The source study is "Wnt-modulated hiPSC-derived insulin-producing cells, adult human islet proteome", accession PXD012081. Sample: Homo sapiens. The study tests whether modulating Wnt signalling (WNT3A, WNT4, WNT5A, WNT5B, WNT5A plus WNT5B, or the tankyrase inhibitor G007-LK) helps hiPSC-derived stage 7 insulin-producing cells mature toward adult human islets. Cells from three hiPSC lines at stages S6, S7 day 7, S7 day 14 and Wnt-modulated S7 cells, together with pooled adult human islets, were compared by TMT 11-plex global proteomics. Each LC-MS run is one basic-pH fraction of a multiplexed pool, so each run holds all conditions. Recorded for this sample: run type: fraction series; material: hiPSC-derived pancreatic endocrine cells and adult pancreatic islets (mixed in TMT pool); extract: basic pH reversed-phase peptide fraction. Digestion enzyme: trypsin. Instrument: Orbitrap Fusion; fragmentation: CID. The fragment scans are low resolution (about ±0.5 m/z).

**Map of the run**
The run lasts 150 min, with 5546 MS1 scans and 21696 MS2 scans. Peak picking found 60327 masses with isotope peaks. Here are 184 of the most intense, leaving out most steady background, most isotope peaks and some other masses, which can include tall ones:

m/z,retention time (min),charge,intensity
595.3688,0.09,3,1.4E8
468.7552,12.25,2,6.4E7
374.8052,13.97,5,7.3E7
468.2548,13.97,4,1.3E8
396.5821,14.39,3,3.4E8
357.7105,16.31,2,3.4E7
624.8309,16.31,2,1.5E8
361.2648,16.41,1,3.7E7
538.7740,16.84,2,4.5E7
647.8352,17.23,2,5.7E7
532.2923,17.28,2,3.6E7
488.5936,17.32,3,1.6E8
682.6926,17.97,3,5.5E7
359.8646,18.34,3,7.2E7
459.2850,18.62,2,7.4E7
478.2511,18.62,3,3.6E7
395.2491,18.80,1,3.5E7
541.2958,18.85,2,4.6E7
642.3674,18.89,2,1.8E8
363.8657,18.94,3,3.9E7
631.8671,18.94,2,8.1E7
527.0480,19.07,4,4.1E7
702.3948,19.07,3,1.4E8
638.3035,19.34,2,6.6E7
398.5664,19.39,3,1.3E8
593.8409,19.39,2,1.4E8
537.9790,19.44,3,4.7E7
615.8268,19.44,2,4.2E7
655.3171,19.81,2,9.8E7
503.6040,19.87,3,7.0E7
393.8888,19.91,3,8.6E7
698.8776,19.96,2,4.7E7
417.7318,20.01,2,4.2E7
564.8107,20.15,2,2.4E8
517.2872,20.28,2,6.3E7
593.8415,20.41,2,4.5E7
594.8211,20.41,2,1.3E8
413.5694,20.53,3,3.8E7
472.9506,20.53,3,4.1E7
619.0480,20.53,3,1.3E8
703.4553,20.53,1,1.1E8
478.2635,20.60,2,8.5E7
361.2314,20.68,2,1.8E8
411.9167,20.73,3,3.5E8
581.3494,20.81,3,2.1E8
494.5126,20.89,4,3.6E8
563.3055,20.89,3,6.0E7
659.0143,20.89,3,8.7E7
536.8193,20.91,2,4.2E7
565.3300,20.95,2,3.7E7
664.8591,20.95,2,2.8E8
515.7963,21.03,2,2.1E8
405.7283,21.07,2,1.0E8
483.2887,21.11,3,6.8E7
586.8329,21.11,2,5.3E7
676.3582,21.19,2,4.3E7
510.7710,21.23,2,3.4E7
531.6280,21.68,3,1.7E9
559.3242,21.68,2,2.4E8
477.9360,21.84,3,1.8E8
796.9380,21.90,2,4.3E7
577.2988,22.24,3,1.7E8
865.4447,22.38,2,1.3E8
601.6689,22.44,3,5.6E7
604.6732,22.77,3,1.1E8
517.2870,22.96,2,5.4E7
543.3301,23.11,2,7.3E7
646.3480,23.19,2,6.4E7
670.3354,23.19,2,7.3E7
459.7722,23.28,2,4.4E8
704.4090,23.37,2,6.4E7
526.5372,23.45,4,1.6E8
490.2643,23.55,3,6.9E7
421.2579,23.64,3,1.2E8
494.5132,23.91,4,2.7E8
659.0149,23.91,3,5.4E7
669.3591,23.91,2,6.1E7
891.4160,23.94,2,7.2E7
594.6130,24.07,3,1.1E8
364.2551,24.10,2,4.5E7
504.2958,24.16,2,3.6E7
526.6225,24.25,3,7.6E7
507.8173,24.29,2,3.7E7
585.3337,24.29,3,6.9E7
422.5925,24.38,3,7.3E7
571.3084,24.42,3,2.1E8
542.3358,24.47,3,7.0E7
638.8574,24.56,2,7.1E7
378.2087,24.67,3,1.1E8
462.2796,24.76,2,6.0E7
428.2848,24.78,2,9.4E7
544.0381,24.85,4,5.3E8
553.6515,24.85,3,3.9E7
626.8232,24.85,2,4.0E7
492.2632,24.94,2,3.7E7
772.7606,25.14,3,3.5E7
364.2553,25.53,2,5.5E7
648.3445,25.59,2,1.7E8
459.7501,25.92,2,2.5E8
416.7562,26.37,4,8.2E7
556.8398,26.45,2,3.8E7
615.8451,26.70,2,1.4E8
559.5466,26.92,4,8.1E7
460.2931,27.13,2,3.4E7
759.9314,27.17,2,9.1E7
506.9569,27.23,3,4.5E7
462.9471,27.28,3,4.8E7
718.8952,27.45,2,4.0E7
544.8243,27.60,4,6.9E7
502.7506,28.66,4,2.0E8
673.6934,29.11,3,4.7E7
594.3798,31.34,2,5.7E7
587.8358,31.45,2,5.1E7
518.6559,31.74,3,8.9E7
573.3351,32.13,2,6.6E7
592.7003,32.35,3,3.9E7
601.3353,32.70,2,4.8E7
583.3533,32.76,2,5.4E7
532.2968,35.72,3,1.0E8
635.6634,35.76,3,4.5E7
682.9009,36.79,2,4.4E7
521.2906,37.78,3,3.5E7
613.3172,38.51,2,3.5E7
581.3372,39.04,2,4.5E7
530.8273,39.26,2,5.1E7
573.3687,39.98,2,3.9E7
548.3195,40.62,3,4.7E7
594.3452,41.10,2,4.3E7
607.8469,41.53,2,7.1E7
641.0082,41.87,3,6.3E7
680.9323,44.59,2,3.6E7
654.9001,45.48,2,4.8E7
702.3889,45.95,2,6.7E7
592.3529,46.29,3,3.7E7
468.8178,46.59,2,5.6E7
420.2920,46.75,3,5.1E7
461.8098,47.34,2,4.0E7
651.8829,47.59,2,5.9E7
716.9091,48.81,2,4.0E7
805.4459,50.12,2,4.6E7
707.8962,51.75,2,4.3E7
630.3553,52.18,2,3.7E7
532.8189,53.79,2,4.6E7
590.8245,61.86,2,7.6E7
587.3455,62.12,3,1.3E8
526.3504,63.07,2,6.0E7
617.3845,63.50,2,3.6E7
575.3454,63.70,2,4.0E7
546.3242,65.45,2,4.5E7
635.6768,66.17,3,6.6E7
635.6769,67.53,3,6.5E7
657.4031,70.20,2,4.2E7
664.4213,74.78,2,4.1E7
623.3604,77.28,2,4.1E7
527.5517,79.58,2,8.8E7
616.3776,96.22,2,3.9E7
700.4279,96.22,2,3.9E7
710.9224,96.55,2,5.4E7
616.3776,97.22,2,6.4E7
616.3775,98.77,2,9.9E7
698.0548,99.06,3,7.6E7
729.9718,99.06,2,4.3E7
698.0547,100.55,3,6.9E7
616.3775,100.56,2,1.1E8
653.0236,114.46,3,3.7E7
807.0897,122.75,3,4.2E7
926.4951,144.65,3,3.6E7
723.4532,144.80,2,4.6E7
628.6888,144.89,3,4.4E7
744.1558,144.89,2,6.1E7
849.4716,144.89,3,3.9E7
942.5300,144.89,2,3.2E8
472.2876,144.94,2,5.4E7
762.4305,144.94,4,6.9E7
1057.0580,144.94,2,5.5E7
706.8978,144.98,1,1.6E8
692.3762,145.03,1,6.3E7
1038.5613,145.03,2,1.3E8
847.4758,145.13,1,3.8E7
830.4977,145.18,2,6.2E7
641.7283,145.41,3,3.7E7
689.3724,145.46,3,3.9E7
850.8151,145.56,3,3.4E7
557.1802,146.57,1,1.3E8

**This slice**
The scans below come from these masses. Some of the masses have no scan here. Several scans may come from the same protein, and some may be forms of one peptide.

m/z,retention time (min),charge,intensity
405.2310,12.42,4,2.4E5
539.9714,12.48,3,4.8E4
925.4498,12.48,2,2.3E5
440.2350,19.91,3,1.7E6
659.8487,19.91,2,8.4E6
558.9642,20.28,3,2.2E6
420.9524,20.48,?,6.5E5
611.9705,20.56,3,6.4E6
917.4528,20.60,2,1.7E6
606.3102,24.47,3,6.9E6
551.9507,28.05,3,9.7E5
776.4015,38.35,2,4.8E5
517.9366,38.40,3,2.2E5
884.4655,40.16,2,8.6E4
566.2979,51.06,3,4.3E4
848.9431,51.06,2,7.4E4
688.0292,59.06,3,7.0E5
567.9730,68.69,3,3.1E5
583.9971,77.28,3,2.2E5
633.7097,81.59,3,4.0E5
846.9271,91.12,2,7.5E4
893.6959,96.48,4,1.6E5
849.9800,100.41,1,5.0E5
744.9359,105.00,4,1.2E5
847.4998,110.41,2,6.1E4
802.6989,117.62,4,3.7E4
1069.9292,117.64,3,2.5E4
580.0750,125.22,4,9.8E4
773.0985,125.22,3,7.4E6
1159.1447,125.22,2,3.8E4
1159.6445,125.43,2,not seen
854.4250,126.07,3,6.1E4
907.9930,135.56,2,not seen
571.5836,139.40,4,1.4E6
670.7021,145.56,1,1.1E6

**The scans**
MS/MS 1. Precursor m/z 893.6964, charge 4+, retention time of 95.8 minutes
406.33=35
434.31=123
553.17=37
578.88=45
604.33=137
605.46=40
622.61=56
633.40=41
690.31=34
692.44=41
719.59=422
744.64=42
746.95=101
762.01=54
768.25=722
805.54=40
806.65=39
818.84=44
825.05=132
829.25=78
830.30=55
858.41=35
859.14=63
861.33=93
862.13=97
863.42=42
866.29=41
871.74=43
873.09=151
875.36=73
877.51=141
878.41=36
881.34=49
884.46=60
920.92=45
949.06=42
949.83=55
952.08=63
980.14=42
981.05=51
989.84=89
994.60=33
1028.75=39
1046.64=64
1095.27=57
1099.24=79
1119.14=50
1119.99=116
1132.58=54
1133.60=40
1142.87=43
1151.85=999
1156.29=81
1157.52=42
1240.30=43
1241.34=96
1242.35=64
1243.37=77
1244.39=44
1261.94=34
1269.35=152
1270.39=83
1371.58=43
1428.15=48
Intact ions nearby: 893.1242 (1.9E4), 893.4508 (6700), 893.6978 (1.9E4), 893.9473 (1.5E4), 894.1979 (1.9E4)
Putative peptide: unknown

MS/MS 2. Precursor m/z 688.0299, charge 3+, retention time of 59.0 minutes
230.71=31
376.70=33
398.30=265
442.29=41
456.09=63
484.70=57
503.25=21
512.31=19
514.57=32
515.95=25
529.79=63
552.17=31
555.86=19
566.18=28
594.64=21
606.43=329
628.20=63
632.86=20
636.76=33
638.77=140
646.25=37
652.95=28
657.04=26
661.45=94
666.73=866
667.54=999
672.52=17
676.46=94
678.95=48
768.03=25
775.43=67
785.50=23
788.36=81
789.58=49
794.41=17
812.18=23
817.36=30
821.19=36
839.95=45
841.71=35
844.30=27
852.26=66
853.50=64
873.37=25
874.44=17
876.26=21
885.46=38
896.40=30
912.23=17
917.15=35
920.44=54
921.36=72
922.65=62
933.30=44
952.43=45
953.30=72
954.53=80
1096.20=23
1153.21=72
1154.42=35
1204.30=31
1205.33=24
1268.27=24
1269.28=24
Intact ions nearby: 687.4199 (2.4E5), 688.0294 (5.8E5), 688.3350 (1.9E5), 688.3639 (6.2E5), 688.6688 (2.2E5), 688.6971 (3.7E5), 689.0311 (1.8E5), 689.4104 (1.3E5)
Putative peptide: [+229.1629]-SLC[+57.0215]M[+15.9949]DTSLDVYRK[+229.1629] (90%)
Protein: Dehydrogenase/reductase SDR family member 7 (DHRS7, Q9Y394)
Fragment assignments:
y4 794.41
y12++ 873.37
b5 852.26
b6 953.30

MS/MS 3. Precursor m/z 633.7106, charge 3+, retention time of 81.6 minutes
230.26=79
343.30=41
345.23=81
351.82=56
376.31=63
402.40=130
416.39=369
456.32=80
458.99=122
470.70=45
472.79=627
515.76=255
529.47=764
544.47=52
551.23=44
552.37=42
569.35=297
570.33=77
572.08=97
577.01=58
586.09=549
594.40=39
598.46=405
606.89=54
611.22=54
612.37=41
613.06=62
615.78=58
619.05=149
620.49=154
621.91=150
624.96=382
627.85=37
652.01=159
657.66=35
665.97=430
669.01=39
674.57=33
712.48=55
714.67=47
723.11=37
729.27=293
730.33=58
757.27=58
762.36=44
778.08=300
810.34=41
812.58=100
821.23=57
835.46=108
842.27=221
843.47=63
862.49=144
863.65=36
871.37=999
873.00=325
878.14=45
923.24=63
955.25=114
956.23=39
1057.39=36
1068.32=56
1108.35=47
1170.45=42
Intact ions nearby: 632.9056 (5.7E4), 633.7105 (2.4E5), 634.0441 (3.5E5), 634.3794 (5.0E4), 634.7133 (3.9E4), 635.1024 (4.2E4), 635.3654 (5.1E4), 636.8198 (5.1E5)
Putative peptide: [+229.1629]-DK[+229.1629]ELLIC[+57.0215]PPVTR (99%)
Protein: WD repeat-containing protein 7 (WDR7, Q9Y4E6)
Fragment assignments:
y5 569.35
y6 729.27
y7 842.27
y8 955.25
y11++ 778.08
b1 345.23
b3++ 416.39
b4++ 472.79
b5++ 529.47
b6++ 586.09
b7++ 665.97
b10++ 812.58
y5-H2O 551.23
y5 iso1 570.33
y6 iso1 730.33
y8 iso1 956.23

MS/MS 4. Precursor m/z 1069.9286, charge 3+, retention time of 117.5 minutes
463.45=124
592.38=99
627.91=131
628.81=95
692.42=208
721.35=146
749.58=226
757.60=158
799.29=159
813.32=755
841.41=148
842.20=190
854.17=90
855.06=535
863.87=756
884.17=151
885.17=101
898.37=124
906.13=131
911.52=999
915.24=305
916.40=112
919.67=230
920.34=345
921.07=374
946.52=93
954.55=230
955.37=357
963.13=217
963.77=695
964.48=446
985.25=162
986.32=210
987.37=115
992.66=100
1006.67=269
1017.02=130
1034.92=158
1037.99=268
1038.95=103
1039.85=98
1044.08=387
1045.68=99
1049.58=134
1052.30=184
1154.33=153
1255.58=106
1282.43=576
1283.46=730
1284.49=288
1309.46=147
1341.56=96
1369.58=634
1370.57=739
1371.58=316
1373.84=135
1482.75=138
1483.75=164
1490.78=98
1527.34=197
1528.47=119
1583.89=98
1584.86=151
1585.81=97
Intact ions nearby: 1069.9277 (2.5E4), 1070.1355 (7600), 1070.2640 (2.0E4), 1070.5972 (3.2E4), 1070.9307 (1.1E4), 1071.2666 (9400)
Putative peptide: [+229.1629]-SLK[+229.1629]QPLEQNQTISPLSTYEESK[+229.1629] (99%)
Protein: Zinc finger protein 148 (ZNF148, Q9UQR1)
Fragment assignments:
y3 592.38
y4 721.35
y5 884.17
y6 985.25
y9 1282.43
y10 1369.58
y11 1482.75
y21+++ 964.48
b4 915.24
b7++ 627.91
b10++ 813.32
b11++ 863.87
b12++ 920.34
b13++ 963.77
b4-NH3 898.37
b13-H2O++ 954.55
y5 iso1 885.17
b4 iso1 916.40

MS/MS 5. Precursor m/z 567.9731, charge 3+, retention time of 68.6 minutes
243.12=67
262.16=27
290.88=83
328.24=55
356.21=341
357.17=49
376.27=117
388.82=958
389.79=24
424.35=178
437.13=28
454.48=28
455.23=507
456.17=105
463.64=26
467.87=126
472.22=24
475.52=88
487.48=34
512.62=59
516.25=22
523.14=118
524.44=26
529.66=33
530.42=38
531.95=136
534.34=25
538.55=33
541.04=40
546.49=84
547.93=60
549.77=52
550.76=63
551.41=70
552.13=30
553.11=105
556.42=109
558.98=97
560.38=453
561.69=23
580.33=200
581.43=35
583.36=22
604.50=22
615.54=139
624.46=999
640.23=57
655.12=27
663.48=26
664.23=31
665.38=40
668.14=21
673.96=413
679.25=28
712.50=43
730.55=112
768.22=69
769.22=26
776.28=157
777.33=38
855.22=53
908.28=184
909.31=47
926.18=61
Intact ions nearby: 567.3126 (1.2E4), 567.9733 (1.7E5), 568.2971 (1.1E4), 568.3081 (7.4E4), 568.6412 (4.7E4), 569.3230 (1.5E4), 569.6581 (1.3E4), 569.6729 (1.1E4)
Putative peptide: [+42.0106]-AELVQGQSAPVGM[+15.9949]K[+229.1629] (99%)
Protein: Far upstream element-binding protein 3 (FUBP3, Q96I24)
Fragment assignments:
y1 376.27
y3 580.33
y3++ 290.88
y5++ 388.82
y6++ 424.35
y7++ 467.87
y8++ 531.95
y9++ 560.38
y10++ 624.46
y11++ 673.96
y12++ 730.55
b2 243.12
b3 356.21
b4 455.23
b5 583.36
b6 640.23
y10-H2O++ 615.54
a3 328.24
b3 iso1 357.17
b4 iso1 456.17

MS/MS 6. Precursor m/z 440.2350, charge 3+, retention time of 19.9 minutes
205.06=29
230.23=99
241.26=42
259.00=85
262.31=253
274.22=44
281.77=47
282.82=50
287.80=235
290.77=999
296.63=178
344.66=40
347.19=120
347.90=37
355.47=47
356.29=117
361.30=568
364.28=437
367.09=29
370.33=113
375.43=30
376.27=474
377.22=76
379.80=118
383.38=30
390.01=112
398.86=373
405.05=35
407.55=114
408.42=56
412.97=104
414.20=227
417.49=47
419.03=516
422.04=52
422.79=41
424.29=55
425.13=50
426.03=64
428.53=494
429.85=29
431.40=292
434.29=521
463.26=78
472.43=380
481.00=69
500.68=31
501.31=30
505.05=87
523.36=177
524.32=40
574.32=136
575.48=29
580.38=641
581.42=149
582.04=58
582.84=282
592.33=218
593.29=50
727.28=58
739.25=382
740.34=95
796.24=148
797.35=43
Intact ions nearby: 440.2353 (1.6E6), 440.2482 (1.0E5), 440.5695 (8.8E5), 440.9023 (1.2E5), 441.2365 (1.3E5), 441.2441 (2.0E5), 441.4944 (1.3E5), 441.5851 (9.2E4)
Putative peptide: [+229.1629]-M[+15.9949]QSFGM[+15.9949]K[+229.1629] (99%)
Protein: D-3-phosphoglycerate dehydrogenase (PHGDH, O43175)
Fragment assignments:
y1 376.27
y2 523.36
y2++ 262.31
y3 580.38
y3++ 290.77
y4++ 364.28
b3 592.33
b4 739.25
b4++ 370.33
b5++ 398.86
b6++ 472.43
b3-H2O 574.32
b4-H2O++ 361.30
prec-H2O+++ 434.29
y2 iso1 524.32
b3-H2O iso1 575.48
y3 iso1 581.42
b3 iso1 593.29
b4 iso1 740.34

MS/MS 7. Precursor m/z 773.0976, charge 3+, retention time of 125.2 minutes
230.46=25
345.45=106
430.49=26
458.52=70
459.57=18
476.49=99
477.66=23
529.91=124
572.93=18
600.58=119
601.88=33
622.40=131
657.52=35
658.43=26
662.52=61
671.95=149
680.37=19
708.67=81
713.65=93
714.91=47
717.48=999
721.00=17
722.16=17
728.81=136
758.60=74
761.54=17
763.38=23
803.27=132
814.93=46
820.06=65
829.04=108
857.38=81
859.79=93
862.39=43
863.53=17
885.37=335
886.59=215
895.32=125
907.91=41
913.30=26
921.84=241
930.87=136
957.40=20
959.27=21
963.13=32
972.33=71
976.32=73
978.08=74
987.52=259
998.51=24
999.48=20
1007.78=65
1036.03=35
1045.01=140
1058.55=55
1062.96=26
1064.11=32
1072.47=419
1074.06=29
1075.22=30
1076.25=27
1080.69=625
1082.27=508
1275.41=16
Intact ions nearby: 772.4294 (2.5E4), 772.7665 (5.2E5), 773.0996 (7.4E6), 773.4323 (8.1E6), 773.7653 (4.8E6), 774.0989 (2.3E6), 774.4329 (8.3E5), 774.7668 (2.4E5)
Putative peptide: [+229.1629]-DLAALGDK[+229.1629]VNSLGETAER (99%)
Protein: Spectrin alpha chain, non-erythrocytic 1 (SPTAN1, Q13813)
Fragment assignments:
y4 476.49
y6 662.52
y13++ 803.27
y14++ 859.79
y15++ 895.32
y16++ 930.87
y17++ 987.52
b1 345.45
b4 600.58
b5 713.65
b10++ 728.81
b13++ 857.38
b15++ 972.33
b16++ 1007.78
b17++ 1072.47
y7-NH3 758.60
a2 430.49
b14++ or y16-H2O++ 921.84
y4 iso1 477.66

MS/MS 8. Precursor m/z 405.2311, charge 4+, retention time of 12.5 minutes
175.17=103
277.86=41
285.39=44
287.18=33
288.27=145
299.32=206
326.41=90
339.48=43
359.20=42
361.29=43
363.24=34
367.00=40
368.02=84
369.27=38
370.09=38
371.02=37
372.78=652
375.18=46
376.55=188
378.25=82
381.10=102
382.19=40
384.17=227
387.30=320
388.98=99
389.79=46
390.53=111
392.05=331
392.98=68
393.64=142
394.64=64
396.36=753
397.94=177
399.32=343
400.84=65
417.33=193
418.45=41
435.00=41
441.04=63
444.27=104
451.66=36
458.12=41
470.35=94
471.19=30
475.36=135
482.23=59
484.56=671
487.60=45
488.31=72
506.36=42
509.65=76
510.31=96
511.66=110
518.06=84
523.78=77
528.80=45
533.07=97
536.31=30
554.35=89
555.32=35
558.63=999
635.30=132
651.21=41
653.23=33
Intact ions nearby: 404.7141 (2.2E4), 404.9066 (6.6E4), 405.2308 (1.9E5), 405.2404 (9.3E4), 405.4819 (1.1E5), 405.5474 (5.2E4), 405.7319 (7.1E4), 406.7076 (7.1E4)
Putative peptide: [+229.1629]-GPGRPVSSPHELR (99%)
Protein: Protein SPT2 homolog (SPTY2D1, Q68D10)
Fragment assignments:
y1 175.17
y2 288.27
y3 417.33
y4 554.35
y5++ 326.41
y9++ 511.66
b1 287.18
b2 384.17
b4++ 299.32
b8++ 484.56
b9++ 533.07
b8-H2O++ 475.36
y3 iso1 418.45
y4 iso1 555.32

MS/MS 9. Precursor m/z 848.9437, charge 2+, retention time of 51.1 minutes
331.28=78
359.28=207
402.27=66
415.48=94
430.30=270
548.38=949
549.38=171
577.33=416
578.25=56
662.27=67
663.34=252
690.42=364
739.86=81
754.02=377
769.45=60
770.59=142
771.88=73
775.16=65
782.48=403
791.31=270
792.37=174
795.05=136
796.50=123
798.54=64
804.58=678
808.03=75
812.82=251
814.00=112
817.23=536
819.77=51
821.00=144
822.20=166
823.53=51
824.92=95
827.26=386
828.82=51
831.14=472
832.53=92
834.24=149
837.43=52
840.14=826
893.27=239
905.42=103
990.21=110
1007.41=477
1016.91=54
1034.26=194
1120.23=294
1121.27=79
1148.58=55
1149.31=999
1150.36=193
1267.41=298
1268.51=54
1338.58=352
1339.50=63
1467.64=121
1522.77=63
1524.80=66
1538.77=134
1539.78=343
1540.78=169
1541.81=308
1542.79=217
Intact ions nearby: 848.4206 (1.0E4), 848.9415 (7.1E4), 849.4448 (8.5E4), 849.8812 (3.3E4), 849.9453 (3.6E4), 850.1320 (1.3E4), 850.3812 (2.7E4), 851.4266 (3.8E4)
Putative peptide: [+229.1629]-EAFLNTEDK[+229.1629]GD (99%)
Protein: Spectrin alpha chain, non-erythrocytic 1 (SPTAN1, Q13813)
Fragment assignments:
y3 548.38
y4 663.34
y6 893.27
y7 1007.41
y9 1267.41
y10 1338.58
b1 359.28
b2 430.30
b3 577.33
b4 690.42
b5 804.58
b6 905.42
b7 1034.26
b8 1149.31
b9++ 754.02
b10++ 782.48
a1 331.28
a2 402.27
a4 662.27
prec-H2O++ 840.14
b3 iso1 578.25
b8 iso1 1150.36
y9 iso1 1268.51
y10 iso1 1339.50

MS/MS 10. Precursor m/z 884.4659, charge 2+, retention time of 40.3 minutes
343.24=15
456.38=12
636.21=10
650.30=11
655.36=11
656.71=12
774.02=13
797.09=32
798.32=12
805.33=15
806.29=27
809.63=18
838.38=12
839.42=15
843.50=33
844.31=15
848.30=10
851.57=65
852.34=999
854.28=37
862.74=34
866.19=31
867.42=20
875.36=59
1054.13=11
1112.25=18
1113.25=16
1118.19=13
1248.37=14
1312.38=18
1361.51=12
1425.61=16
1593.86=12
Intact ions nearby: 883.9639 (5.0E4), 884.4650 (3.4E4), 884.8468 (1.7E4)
Putative peptide: [+229.1629]-IIGHFYASQM[+15.9949]AQR picked at isotope +1 (45%) / [+229.1629]-IIGHFYASQM[+15.9949]AQ[+0.9840]R (10%) / [+229.1629]-IIGHFYASQ[+0.9840]M[+15.9949]AQR (5%)
The extra dalton could be deamidation or an isotope peak.
Protein: Insulin-like growth factor 2 mRNA-binding protein 1 (IGF2BP1, Q9NZI8), if the peptide is right
Fragment assignments for the leading candidate: -

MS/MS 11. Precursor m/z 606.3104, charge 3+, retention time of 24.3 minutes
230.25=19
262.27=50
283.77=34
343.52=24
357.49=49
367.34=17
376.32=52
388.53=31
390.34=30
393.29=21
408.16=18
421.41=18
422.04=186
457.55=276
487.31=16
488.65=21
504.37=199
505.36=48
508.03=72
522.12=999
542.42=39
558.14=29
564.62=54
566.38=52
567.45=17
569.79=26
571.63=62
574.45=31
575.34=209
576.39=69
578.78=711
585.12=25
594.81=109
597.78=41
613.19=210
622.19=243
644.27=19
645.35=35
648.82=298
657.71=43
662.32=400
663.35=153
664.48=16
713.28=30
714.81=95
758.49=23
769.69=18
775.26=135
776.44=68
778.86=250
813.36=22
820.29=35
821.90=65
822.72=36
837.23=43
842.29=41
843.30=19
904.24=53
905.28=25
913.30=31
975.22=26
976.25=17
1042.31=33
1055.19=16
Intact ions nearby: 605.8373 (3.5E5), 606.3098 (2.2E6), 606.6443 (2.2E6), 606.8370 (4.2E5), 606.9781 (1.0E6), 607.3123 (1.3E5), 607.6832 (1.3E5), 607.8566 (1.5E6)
Putative peptide: [+229.1629]-HQAFEAELSANQSR (99%)
Protein: Spectrin alpha chain, non-erythrocytic 1 (SPTAN1, Q13813)
Fragment assignments:
y2 262.27
y3 390.34
y4 504.37
y5 575.34
y6 662.32
y7 775.26
y7++ 388.53
b3 566.38
b5++ 422.04
b6++ 457.55
b7++ 522.12
b8++ 578.78
b9++ 622.19
b11++ 714.81
b12++ 778.86
b13++ 821.90
y6-NH3 645.35
b10-H2O++ or b10-NH3++ 648.82
y4 iso1 505.36
b3 iso1 567.45
y5 iso1 576.39
y6 iso1 663.35
y7 iso1 776.44

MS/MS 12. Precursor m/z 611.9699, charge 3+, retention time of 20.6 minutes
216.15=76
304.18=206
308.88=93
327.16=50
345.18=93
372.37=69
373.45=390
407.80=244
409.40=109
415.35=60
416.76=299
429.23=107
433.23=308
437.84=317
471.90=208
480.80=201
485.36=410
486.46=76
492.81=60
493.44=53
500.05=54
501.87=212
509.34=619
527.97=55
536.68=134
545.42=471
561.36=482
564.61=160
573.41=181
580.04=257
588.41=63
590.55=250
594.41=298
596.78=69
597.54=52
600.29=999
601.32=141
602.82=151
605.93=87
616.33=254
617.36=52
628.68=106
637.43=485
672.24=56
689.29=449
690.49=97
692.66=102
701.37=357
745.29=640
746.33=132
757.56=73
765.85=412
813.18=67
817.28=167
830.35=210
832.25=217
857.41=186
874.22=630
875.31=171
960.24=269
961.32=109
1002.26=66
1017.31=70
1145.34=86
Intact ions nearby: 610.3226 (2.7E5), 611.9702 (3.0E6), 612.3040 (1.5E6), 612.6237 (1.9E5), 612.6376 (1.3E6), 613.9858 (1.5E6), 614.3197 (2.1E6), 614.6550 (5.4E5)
Putative peptide: [+229.1629]-AALMESQGQQQEER (99%)
Protein: Nuclear mitotic apparatus protein 1 (NUMA1, Q14980)
Fragment assignments:
y2 304.18
y3 433.23
y4 561.36
y5 689.29
y5++ 345.18
y6 817.28
y6++ 409.40
y7 874.22
y7++ 437.84
y8 1002.26
y8++ 501.87
y9++ 545.42
b2 372.37
b3 485.36
b4 616.33
b4++ 308.88
b5 745.29
b6 832.25
b7++ 480.80
b8 1017.31
b8++ 509.34
b9++ 573.41
b10++ 637.43
b11++ 701.37
b12++ 765.85
b13++ 830.35
y5-NH3 672.24
y8-H2O++ 492.81
b7-H2O++ 471.90
a4 588.41
prec-H2O+++ 605.93
b3 iso1 486.46
b4 iso1 617.36
y5 iso1 690.49
b5 iso1 746.33
y7 iso1 875.31

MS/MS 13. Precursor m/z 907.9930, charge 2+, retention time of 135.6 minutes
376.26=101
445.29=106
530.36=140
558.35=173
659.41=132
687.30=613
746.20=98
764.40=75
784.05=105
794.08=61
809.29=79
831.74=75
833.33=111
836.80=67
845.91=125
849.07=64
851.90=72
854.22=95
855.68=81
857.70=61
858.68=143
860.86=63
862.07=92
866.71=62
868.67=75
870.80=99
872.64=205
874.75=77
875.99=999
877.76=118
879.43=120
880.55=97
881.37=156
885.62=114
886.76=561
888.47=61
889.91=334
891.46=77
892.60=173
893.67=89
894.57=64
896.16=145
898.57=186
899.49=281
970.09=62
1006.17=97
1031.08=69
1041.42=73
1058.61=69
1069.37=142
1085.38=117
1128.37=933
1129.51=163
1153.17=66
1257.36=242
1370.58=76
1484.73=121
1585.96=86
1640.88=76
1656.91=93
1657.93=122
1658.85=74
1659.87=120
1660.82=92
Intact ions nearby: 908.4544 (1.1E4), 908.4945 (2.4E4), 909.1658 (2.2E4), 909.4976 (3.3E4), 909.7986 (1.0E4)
Putative peptide: [+229.1629]-TNIEPWVC[+57.0215]ANIIR (99%)
Protein: S1 RNA-binding domain-containing protein 1 (SRBD1, Q8N5C6)
Fragment assignments:
y6 746.20
y9 1128.37
y10 1257.36
y11 1370.58
y12 1484.73
b2 445.29
b3 558.35
b4 687.30
b7 1069.37
b12 1640.88
a3 530.36
a4 659.41
a7 1041.42
y9 iso1 1129.51

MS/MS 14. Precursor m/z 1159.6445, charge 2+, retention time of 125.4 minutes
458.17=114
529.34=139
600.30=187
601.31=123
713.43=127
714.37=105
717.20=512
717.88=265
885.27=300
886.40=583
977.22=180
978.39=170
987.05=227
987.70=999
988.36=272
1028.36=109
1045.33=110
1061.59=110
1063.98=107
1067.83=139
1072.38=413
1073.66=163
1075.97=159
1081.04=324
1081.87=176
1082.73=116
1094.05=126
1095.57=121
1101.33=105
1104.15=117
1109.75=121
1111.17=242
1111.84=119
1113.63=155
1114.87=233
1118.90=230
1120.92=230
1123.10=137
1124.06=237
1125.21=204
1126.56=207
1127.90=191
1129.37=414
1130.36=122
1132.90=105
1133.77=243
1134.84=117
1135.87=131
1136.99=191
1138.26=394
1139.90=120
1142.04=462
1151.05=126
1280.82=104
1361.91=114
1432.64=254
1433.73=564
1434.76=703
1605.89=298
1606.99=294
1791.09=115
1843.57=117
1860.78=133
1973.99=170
Putative peptide: [+229.1629]-DLAALGDK[+229.1629]VNSLGETAER picked at isotope +1 (70%) / [+229.1629]-DLAALGDK[+229.1629]VN[+0.9840]SLGETAER (5%)
The extra dalton could be deamidation or an isotope peak.
Protein: Spectrin alpha chain, non-erythrocytic 1 (SPTAN1, Q13813), if the peptide is right
Fragment assignments for the leading candidate:
y11 1432.64
y11++ 717.20
y17++ 987.05
b3 529.34
b4 600.30
b5 713.43
b7 885.27
b17++ 1072.38
b2 or y4-H2O 458.17

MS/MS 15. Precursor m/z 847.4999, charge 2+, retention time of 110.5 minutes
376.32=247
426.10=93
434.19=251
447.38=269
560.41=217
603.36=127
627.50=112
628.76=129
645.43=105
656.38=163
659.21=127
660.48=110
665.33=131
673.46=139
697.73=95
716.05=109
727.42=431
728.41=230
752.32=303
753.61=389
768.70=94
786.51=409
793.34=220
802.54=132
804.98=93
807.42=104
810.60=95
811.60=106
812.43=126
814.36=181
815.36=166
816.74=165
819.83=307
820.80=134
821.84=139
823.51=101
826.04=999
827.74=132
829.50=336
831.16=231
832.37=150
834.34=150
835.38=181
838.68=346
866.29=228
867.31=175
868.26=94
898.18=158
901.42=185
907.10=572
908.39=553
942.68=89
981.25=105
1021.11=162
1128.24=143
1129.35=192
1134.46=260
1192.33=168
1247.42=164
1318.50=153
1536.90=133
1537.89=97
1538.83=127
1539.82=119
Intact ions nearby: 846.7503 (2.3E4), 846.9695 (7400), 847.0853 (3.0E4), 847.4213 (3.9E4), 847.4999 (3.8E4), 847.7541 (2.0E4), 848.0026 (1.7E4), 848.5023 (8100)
Putative peptide: [+229.1629]-SNAYQDLLLAK[+229.1629] (99%)
Protein: Regulator of G-protein signaling 6 (RGS6, P49758)
Fragment assignments:
y1 376.32
y2 447.38
y3 560.41
y4 673.46
y5 786.51
y6 901.42
b4 665.33
b5 793.34
b6 908.39
b8 1134.46
b10 1318.50
y4-NH3 656.38
prec-H2O++ 838.68

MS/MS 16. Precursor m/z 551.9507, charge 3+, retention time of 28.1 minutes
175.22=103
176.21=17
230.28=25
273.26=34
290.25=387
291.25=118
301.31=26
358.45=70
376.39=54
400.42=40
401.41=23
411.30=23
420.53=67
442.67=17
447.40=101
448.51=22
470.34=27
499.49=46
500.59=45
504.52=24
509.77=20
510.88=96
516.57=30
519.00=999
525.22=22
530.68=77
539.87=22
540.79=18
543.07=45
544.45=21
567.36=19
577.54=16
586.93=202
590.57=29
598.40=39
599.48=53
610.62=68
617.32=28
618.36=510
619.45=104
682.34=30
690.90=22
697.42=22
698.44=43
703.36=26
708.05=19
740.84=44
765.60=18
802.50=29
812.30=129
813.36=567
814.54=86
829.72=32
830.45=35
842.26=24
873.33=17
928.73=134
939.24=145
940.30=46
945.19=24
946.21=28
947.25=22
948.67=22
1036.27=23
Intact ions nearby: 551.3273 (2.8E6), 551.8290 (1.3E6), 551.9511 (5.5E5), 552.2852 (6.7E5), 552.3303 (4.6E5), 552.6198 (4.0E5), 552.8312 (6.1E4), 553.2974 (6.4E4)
Putative peptide: [+229.1629]-GAPYPPC[+57.0215]DGVHVR (99%)
Protein: Beta-1,3-galactosyl-O-glycosyl-glycoprotein beta-1,6-N-acetylglucosaminyltransferase (GCNT1, Q02742)
Fragment assignments:
y1 175.22
y3 411.30
y5 567.36
y6 682.34
y7 842.26
y8 939.24
y8++ 470.34
y9++ 519.00
b4 618.36
b6 812.30
b8++ 544.45
b11++ 690.90
b5-H2O 697.42
b4 iso1 619.45
y8 iso1 940.30

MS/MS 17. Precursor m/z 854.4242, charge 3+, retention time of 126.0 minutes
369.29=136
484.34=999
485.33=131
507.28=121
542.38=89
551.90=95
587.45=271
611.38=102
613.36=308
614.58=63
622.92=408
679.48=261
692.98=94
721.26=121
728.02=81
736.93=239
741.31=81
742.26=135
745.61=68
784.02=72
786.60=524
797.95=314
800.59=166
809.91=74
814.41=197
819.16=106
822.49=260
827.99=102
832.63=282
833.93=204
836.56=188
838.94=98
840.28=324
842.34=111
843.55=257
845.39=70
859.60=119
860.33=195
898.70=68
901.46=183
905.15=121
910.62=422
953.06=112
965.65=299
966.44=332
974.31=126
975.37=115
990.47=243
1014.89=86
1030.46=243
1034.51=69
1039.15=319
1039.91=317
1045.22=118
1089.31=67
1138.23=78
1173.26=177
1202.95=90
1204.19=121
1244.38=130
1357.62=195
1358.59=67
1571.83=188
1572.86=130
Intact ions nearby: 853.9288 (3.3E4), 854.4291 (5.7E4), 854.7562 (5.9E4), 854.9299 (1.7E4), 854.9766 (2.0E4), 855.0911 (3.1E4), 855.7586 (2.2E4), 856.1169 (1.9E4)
Putative peptide: [+229.1629]-ALQSGQC[+57.0215]AGAALDVFTEEPPRD (99%)
Protein: D-3-phosphoglycerate dehydrogenase (PHGDH, O43175)
Fragment assignments:
y4 484.34
y5 613.36
y6 742.26
y7 843.55
y8 990.47
y9 1089.31
b3 542.38
b6 814.41
b11++ 622.92
b12 1357.62
b12++ 679.48
b13++ 736.93
b14 1571.83
b14++ 786.60
b15++ 860.33
b16++ 910.62
y3-H2O 369.29
b4-H2O 611.38
b13-H2O++ 728.02
b16-H2O++ 901.46
b17-H2O++ or y18++ 966.44
y4 iso1 485.33
b12 iso1 1358.59
b14 iso1 1572.86

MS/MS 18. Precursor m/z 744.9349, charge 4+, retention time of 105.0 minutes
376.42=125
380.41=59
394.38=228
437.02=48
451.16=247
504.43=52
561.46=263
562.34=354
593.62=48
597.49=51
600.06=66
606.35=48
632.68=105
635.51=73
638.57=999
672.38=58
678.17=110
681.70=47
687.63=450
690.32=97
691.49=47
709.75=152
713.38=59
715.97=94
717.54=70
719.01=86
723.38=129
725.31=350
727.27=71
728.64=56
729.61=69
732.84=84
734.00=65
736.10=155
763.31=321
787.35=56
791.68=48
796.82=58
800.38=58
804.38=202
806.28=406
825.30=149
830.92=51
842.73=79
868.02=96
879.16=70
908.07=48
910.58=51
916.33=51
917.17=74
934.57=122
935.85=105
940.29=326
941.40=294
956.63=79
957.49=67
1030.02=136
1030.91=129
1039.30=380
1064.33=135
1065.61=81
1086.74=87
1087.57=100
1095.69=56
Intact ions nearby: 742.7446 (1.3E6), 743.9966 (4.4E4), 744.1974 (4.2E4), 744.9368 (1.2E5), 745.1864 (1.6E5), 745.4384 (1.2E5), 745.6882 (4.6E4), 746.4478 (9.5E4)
Putative peptide: [+229.1629]-AK[+229.1629]ELPTLK[+229.1629]DNDFINEGQK[+229.1629] (99%)
Protein: Phosphatidylinositol 5-phosphate 4-kinase type-2 alpha (PIP4K2A, P48426)
Fragment assignments:
y1 376.42
y2 504.43
y3 561.46
y4 690.32
y5 804.38
y12++ 940.29
y14++ 1039.30
y15++ 1095.69
b3++ 394.38
b4++ 451.16
b9++ 842.73
b9+++ 562.34
b12+++ 687.63
b13+++ 725.31
b14+++ 763.31
b15+++ 806.28
b16+++ 825.30
b17+++ 868.02
y4-H2O 672.38
b11+++ or y9-H2O++ 638.57
y4 iso1 691.49

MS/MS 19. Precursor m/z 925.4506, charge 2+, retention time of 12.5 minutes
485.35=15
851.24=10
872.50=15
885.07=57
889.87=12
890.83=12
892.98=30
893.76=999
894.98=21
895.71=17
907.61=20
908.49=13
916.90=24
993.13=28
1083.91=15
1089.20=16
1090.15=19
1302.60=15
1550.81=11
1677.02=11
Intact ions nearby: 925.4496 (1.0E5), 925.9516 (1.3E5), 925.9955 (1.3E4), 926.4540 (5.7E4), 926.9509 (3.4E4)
Putative peptide: [+229.1629]-AALM[+15.9949]ESQGQQQEER (60%)
Protein: Nuclear mitotic apparatus protein 1 (NUMA1, Q14980), if the peptide is right
Fragment assignments:
b3 485.35

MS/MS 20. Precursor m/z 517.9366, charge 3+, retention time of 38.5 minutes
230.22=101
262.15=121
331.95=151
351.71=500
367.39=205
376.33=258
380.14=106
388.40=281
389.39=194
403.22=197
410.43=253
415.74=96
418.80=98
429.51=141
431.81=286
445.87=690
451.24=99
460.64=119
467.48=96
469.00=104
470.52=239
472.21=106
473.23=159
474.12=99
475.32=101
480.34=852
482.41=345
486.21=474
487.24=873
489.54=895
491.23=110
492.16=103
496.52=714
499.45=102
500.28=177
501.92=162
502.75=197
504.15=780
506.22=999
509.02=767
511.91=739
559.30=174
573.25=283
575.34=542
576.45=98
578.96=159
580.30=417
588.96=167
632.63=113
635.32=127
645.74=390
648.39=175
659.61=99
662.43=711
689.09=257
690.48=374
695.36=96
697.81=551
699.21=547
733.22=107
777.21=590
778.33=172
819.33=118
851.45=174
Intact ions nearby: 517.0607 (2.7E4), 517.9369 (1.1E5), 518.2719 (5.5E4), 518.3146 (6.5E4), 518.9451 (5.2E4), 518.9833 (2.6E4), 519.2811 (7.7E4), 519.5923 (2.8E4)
Against scan 11, this peptide measures about 265.12 Da lighter. The peaks in common include that scan's y2, y4, y5, y6 and y7++. Shifted by that mass, divided by the ion's charge: scan 11's b8++ to 445.87 (b6++ here), b9++ to 489.54 (b7++ here).
Putative peptide: [+229.1629]-AFEAELSANQSR (98%)
Protein: Spectrin alpha chain, non-erythrocytic 1 (SPTAN1, Q13813)
Fragment assignments:
y2 262.15
y4 504.15
y5 575.34
y6 662.43
y6++ 331.95
y7++ 388.40
b4 648.39
b5 777.21
b6++ 445.87
b7++ 489.54
b10++ 645.74
b3-H2O 559.30
b7-H2O++ 480.34
prec-H2O+++ 511.91
y5 iso1 576.45
b5 iso1 778.33

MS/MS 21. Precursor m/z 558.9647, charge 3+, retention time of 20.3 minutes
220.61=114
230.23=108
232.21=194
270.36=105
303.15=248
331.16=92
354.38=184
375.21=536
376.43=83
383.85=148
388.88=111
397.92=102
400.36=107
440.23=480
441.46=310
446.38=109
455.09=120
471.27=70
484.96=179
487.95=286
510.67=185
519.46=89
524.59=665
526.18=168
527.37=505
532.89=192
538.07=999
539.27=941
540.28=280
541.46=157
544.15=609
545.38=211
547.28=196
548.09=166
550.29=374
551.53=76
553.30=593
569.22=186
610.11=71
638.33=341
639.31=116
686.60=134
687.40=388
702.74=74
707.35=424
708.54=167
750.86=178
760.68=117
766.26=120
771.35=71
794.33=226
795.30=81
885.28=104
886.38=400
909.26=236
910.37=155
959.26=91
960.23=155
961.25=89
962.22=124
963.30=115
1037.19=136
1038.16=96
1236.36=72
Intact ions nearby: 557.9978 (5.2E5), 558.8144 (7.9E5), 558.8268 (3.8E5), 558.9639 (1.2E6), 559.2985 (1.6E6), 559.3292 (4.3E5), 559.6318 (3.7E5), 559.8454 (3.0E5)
Putative peptide: [+229.1629]-AVSGYSDQVVHQR (99%)
Protein: Chromatin-remodeling ATPase INO80 (INO80, Q9ULG1)
Fragment assignments:
y2 303.15
y3 440.23
y3++ 220.61
y4 539.27
y4++ 270.36
y5 638.33
y6 766.26
y6++ 383.85
y8++ 484.96
b2 400.36
b4 544.15
b5 707.35
b6 794.33
b6++ 397.92
b7++ 455.09
b8++ 519.46
b9++ 569.22
b12++ 750.86
b6-H2O++ 388.88
b7-H2O++ 446.38
prec-H2O+++ 553.30
y4 iso1 540.28
y5 iso1 639.31
b5 iso1 708.54
b6 iso1 795.30

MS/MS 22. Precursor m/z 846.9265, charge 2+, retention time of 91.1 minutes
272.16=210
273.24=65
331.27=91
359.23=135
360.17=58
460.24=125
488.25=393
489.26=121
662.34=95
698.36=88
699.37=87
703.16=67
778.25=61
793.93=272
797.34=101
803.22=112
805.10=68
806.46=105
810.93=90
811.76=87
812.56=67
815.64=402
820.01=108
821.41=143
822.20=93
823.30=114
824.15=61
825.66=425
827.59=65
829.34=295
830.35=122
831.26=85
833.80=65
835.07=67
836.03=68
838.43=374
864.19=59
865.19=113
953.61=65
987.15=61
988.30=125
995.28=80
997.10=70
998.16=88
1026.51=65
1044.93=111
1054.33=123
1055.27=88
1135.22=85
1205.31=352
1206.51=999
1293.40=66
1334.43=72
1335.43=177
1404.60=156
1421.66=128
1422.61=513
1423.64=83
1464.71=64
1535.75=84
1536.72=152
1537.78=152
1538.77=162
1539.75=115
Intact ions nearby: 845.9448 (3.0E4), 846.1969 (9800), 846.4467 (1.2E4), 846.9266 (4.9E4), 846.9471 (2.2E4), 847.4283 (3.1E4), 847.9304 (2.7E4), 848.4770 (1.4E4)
Putative peptide: [+229.1629]-EEPLMSAFASEPR (99%)
Protein: RNA polymerase II-associated protein 1 (RPAP1, Q9BWH6)
Fragment assignments:
y2 272.16
b1 359.23
b4 698.36
b5 829.34
b11 1421.66
a1 331.27
a2 460.24
y4 or b2 488.25
b5 iso1 830.35

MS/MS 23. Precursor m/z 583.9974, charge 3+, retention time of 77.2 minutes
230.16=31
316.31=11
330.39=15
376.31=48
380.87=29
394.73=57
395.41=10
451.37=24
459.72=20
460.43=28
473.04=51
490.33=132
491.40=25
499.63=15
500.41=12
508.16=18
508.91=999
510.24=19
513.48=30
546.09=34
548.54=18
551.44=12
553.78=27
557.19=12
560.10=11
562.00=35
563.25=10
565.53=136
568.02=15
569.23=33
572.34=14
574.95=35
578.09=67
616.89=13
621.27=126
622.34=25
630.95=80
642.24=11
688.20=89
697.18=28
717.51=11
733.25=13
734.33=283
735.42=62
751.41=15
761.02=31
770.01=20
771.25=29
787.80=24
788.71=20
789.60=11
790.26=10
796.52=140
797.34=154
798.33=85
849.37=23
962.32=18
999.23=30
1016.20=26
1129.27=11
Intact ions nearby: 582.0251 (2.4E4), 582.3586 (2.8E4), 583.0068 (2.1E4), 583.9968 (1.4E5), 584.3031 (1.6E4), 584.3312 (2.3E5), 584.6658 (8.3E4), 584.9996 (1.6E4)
Putative peptide: [+229.1629]-LRC[+57.0215]ELDIMNK[+229.1629] (99%)
Protein: Protein cereblon (CRBN, Q96SW2)
Fragment assignments:
y1 376.31
y2 490.33
y3 621.27
y4 734.33
y5 849.37
b4++ 394.73
b5++ 451.37
b6++ 508.91
b7++ 565.53
b8++ 630.95
b9++ 688.20
prec-H2O+++ 578.09
y2 iso1 491.40
y3 iso1 622.34
y4 iso1 735.42

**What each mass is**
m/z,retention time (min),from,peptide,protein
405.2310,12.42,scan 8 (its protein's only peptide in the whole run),[+229.1629]-GPGRPVSSPHELR,SPTY2D1 (rests on one peptide)
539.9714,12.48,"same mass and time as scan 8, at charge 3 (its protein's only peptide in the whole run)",[+229.1629]-GPGRPVSSPHELR,SPTY2D1 (rests on one peptide)
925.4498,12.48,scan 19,[+229.1629]-AALM[+15.9949]ESQGQQQEER (uncertain),"NUMA1, if the peptide is right"
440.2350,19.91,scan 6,[+229.1629]-M[+15.9949]QSFGM[+15.9949]K[+229.1629],PHGDH
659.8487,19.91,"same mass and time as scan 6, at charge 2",[+229.1629]-M[+15.9949]QSFGM[+15.9949]K[+229.1629],PHGDH
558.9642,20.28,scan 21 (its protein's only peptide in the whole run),[+229.1629]-AVSGYSDQVVHQR,INO80 (rests on one peptide)
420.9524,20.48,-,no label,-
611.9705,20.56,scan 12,[+229.1629]-AALMESQGQQQEER,NUMA1
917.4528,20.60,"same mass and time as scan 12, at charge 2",[+229.1629]-AALMESQGQQQEER,NUMA1
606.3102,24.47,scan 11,[+229.1629]-HQAFEAELSANQSR,SPTAN1
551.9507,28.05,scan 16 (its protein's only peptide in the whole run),[+229.1629]-GAPYPPC[+57.0215]DGVHVR,GCNT1 (rests on one peptide)
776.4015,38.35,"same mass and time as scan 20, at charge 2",[+229.1629]-AFEAELSANQSR,SPTAN1
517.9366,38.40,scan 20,[+229.1629]-AFEAELSANQSR,SPTAN1
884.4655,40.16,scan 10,[+229.1629]-IIGHFYASQM[+15.9949]AQR picked at isotope +1 (only a guess),"IGF2BP1, if the peptide is right"
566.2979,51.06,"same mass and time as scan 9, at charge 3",[+229.1629]-EAFLNTEDK[+229.1629]GD,SPTAN1
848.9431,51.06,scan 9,[+229.1629]-EAFLNTEDK[+229.1629]GD,SPTAN1
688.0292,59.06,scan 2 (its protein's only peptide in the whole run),[+229.1629]-SLC[+57.0215]M[+15.9949]DTSLDVYRK[+229.1629],DHRS7 (rests on one peptide)
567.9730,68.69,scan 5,[+42.0106]-AELVQGQSAPVGM[+15.9949]K[+229.1629],FUBP3
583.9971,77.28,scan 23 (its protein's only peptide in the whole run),[+229.1629]-LRC[+57.0215]ELDIMNK[+229.1629],CRBN (rests on one peptide)
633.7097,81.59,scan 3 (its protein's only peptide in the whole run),[+229.1629]-DK[+229.1629]ELLIC[+57.0215]PPVTR,WDR7 (rests on one peptide)
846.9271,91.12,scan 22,[+229.1629]-EEPLMSAFASEPR,RPAP1
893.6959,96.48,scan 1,no label,-
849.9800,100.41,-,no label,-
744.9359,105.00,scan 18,[+229.1629]-AK[+229.1629]ELPTLK[+229.1629]DNDFINEGQK[+229.1629],PIP4K2A
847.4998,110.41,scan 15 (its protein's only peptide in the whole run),[+229.1629]-SNAYQDLLLAK[+229.1629],RGS6 (rests on one peptide)
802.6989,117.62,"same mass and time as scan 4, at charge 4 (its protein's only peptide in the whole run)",[+229.1629]-SLK[+229.1629]QPLEQNQTISPLSTYEESK[+229.1629],ZNF148 (rests on one peptide)
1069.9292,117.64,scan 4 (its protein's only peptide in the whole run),[+229.1629]-SLK[+229.1629]QPLEQNQTISPLSTYEESK[+229.1629],ZNF148 (rests on one peptide)
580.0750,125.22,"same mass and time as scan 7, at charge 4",[+229.1629]-DLAALGDK[+229.1629]VNSLGETAER,SPTAN1
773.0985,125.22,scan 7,[+229.1629]-DLAALGDK[+229.1629]VNSLGETAER,SPTAN1
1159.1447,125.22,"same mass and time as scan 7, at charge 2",[+229.1629]-DLAALGDK[+229.1629]VNSLGETAER,SPTAN1
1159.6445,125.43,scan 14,[+229.1629]-DLAALGDK[+229.1629]VNSLGETAER picked at isotope +1 (uncertain),"SPTAN1, if the peptide is right"
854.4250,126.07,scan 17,[+229.1629]-ALQSGQC[+57.0215]AGAALDVFTEEPPRD,PHGDH
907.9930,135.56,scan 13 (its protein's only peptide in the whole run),[+229.1629]-TNIEPWVC[+57.0215]ANIIR,SRBD1 (rests on one peptide)
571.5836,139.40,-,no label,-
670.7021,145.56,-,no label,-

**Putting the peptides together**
- Scans 6 and 17: 2 peptides of D-3-phosphoglycerate dehydrogenase (PHGDH, O43175). These scans cover residues 164-170 and 248-269 of its 533 residues.
- Scans 7, 9, 11 and 20: 4 peptides of Spectrin alpha chain, non-erythrocytic 1 (SPTAN1, Q13813). These scans cover residues 614-627, 1281-1298 and 1465-1475 of its 2472 residues. Scan 14 may belong here too.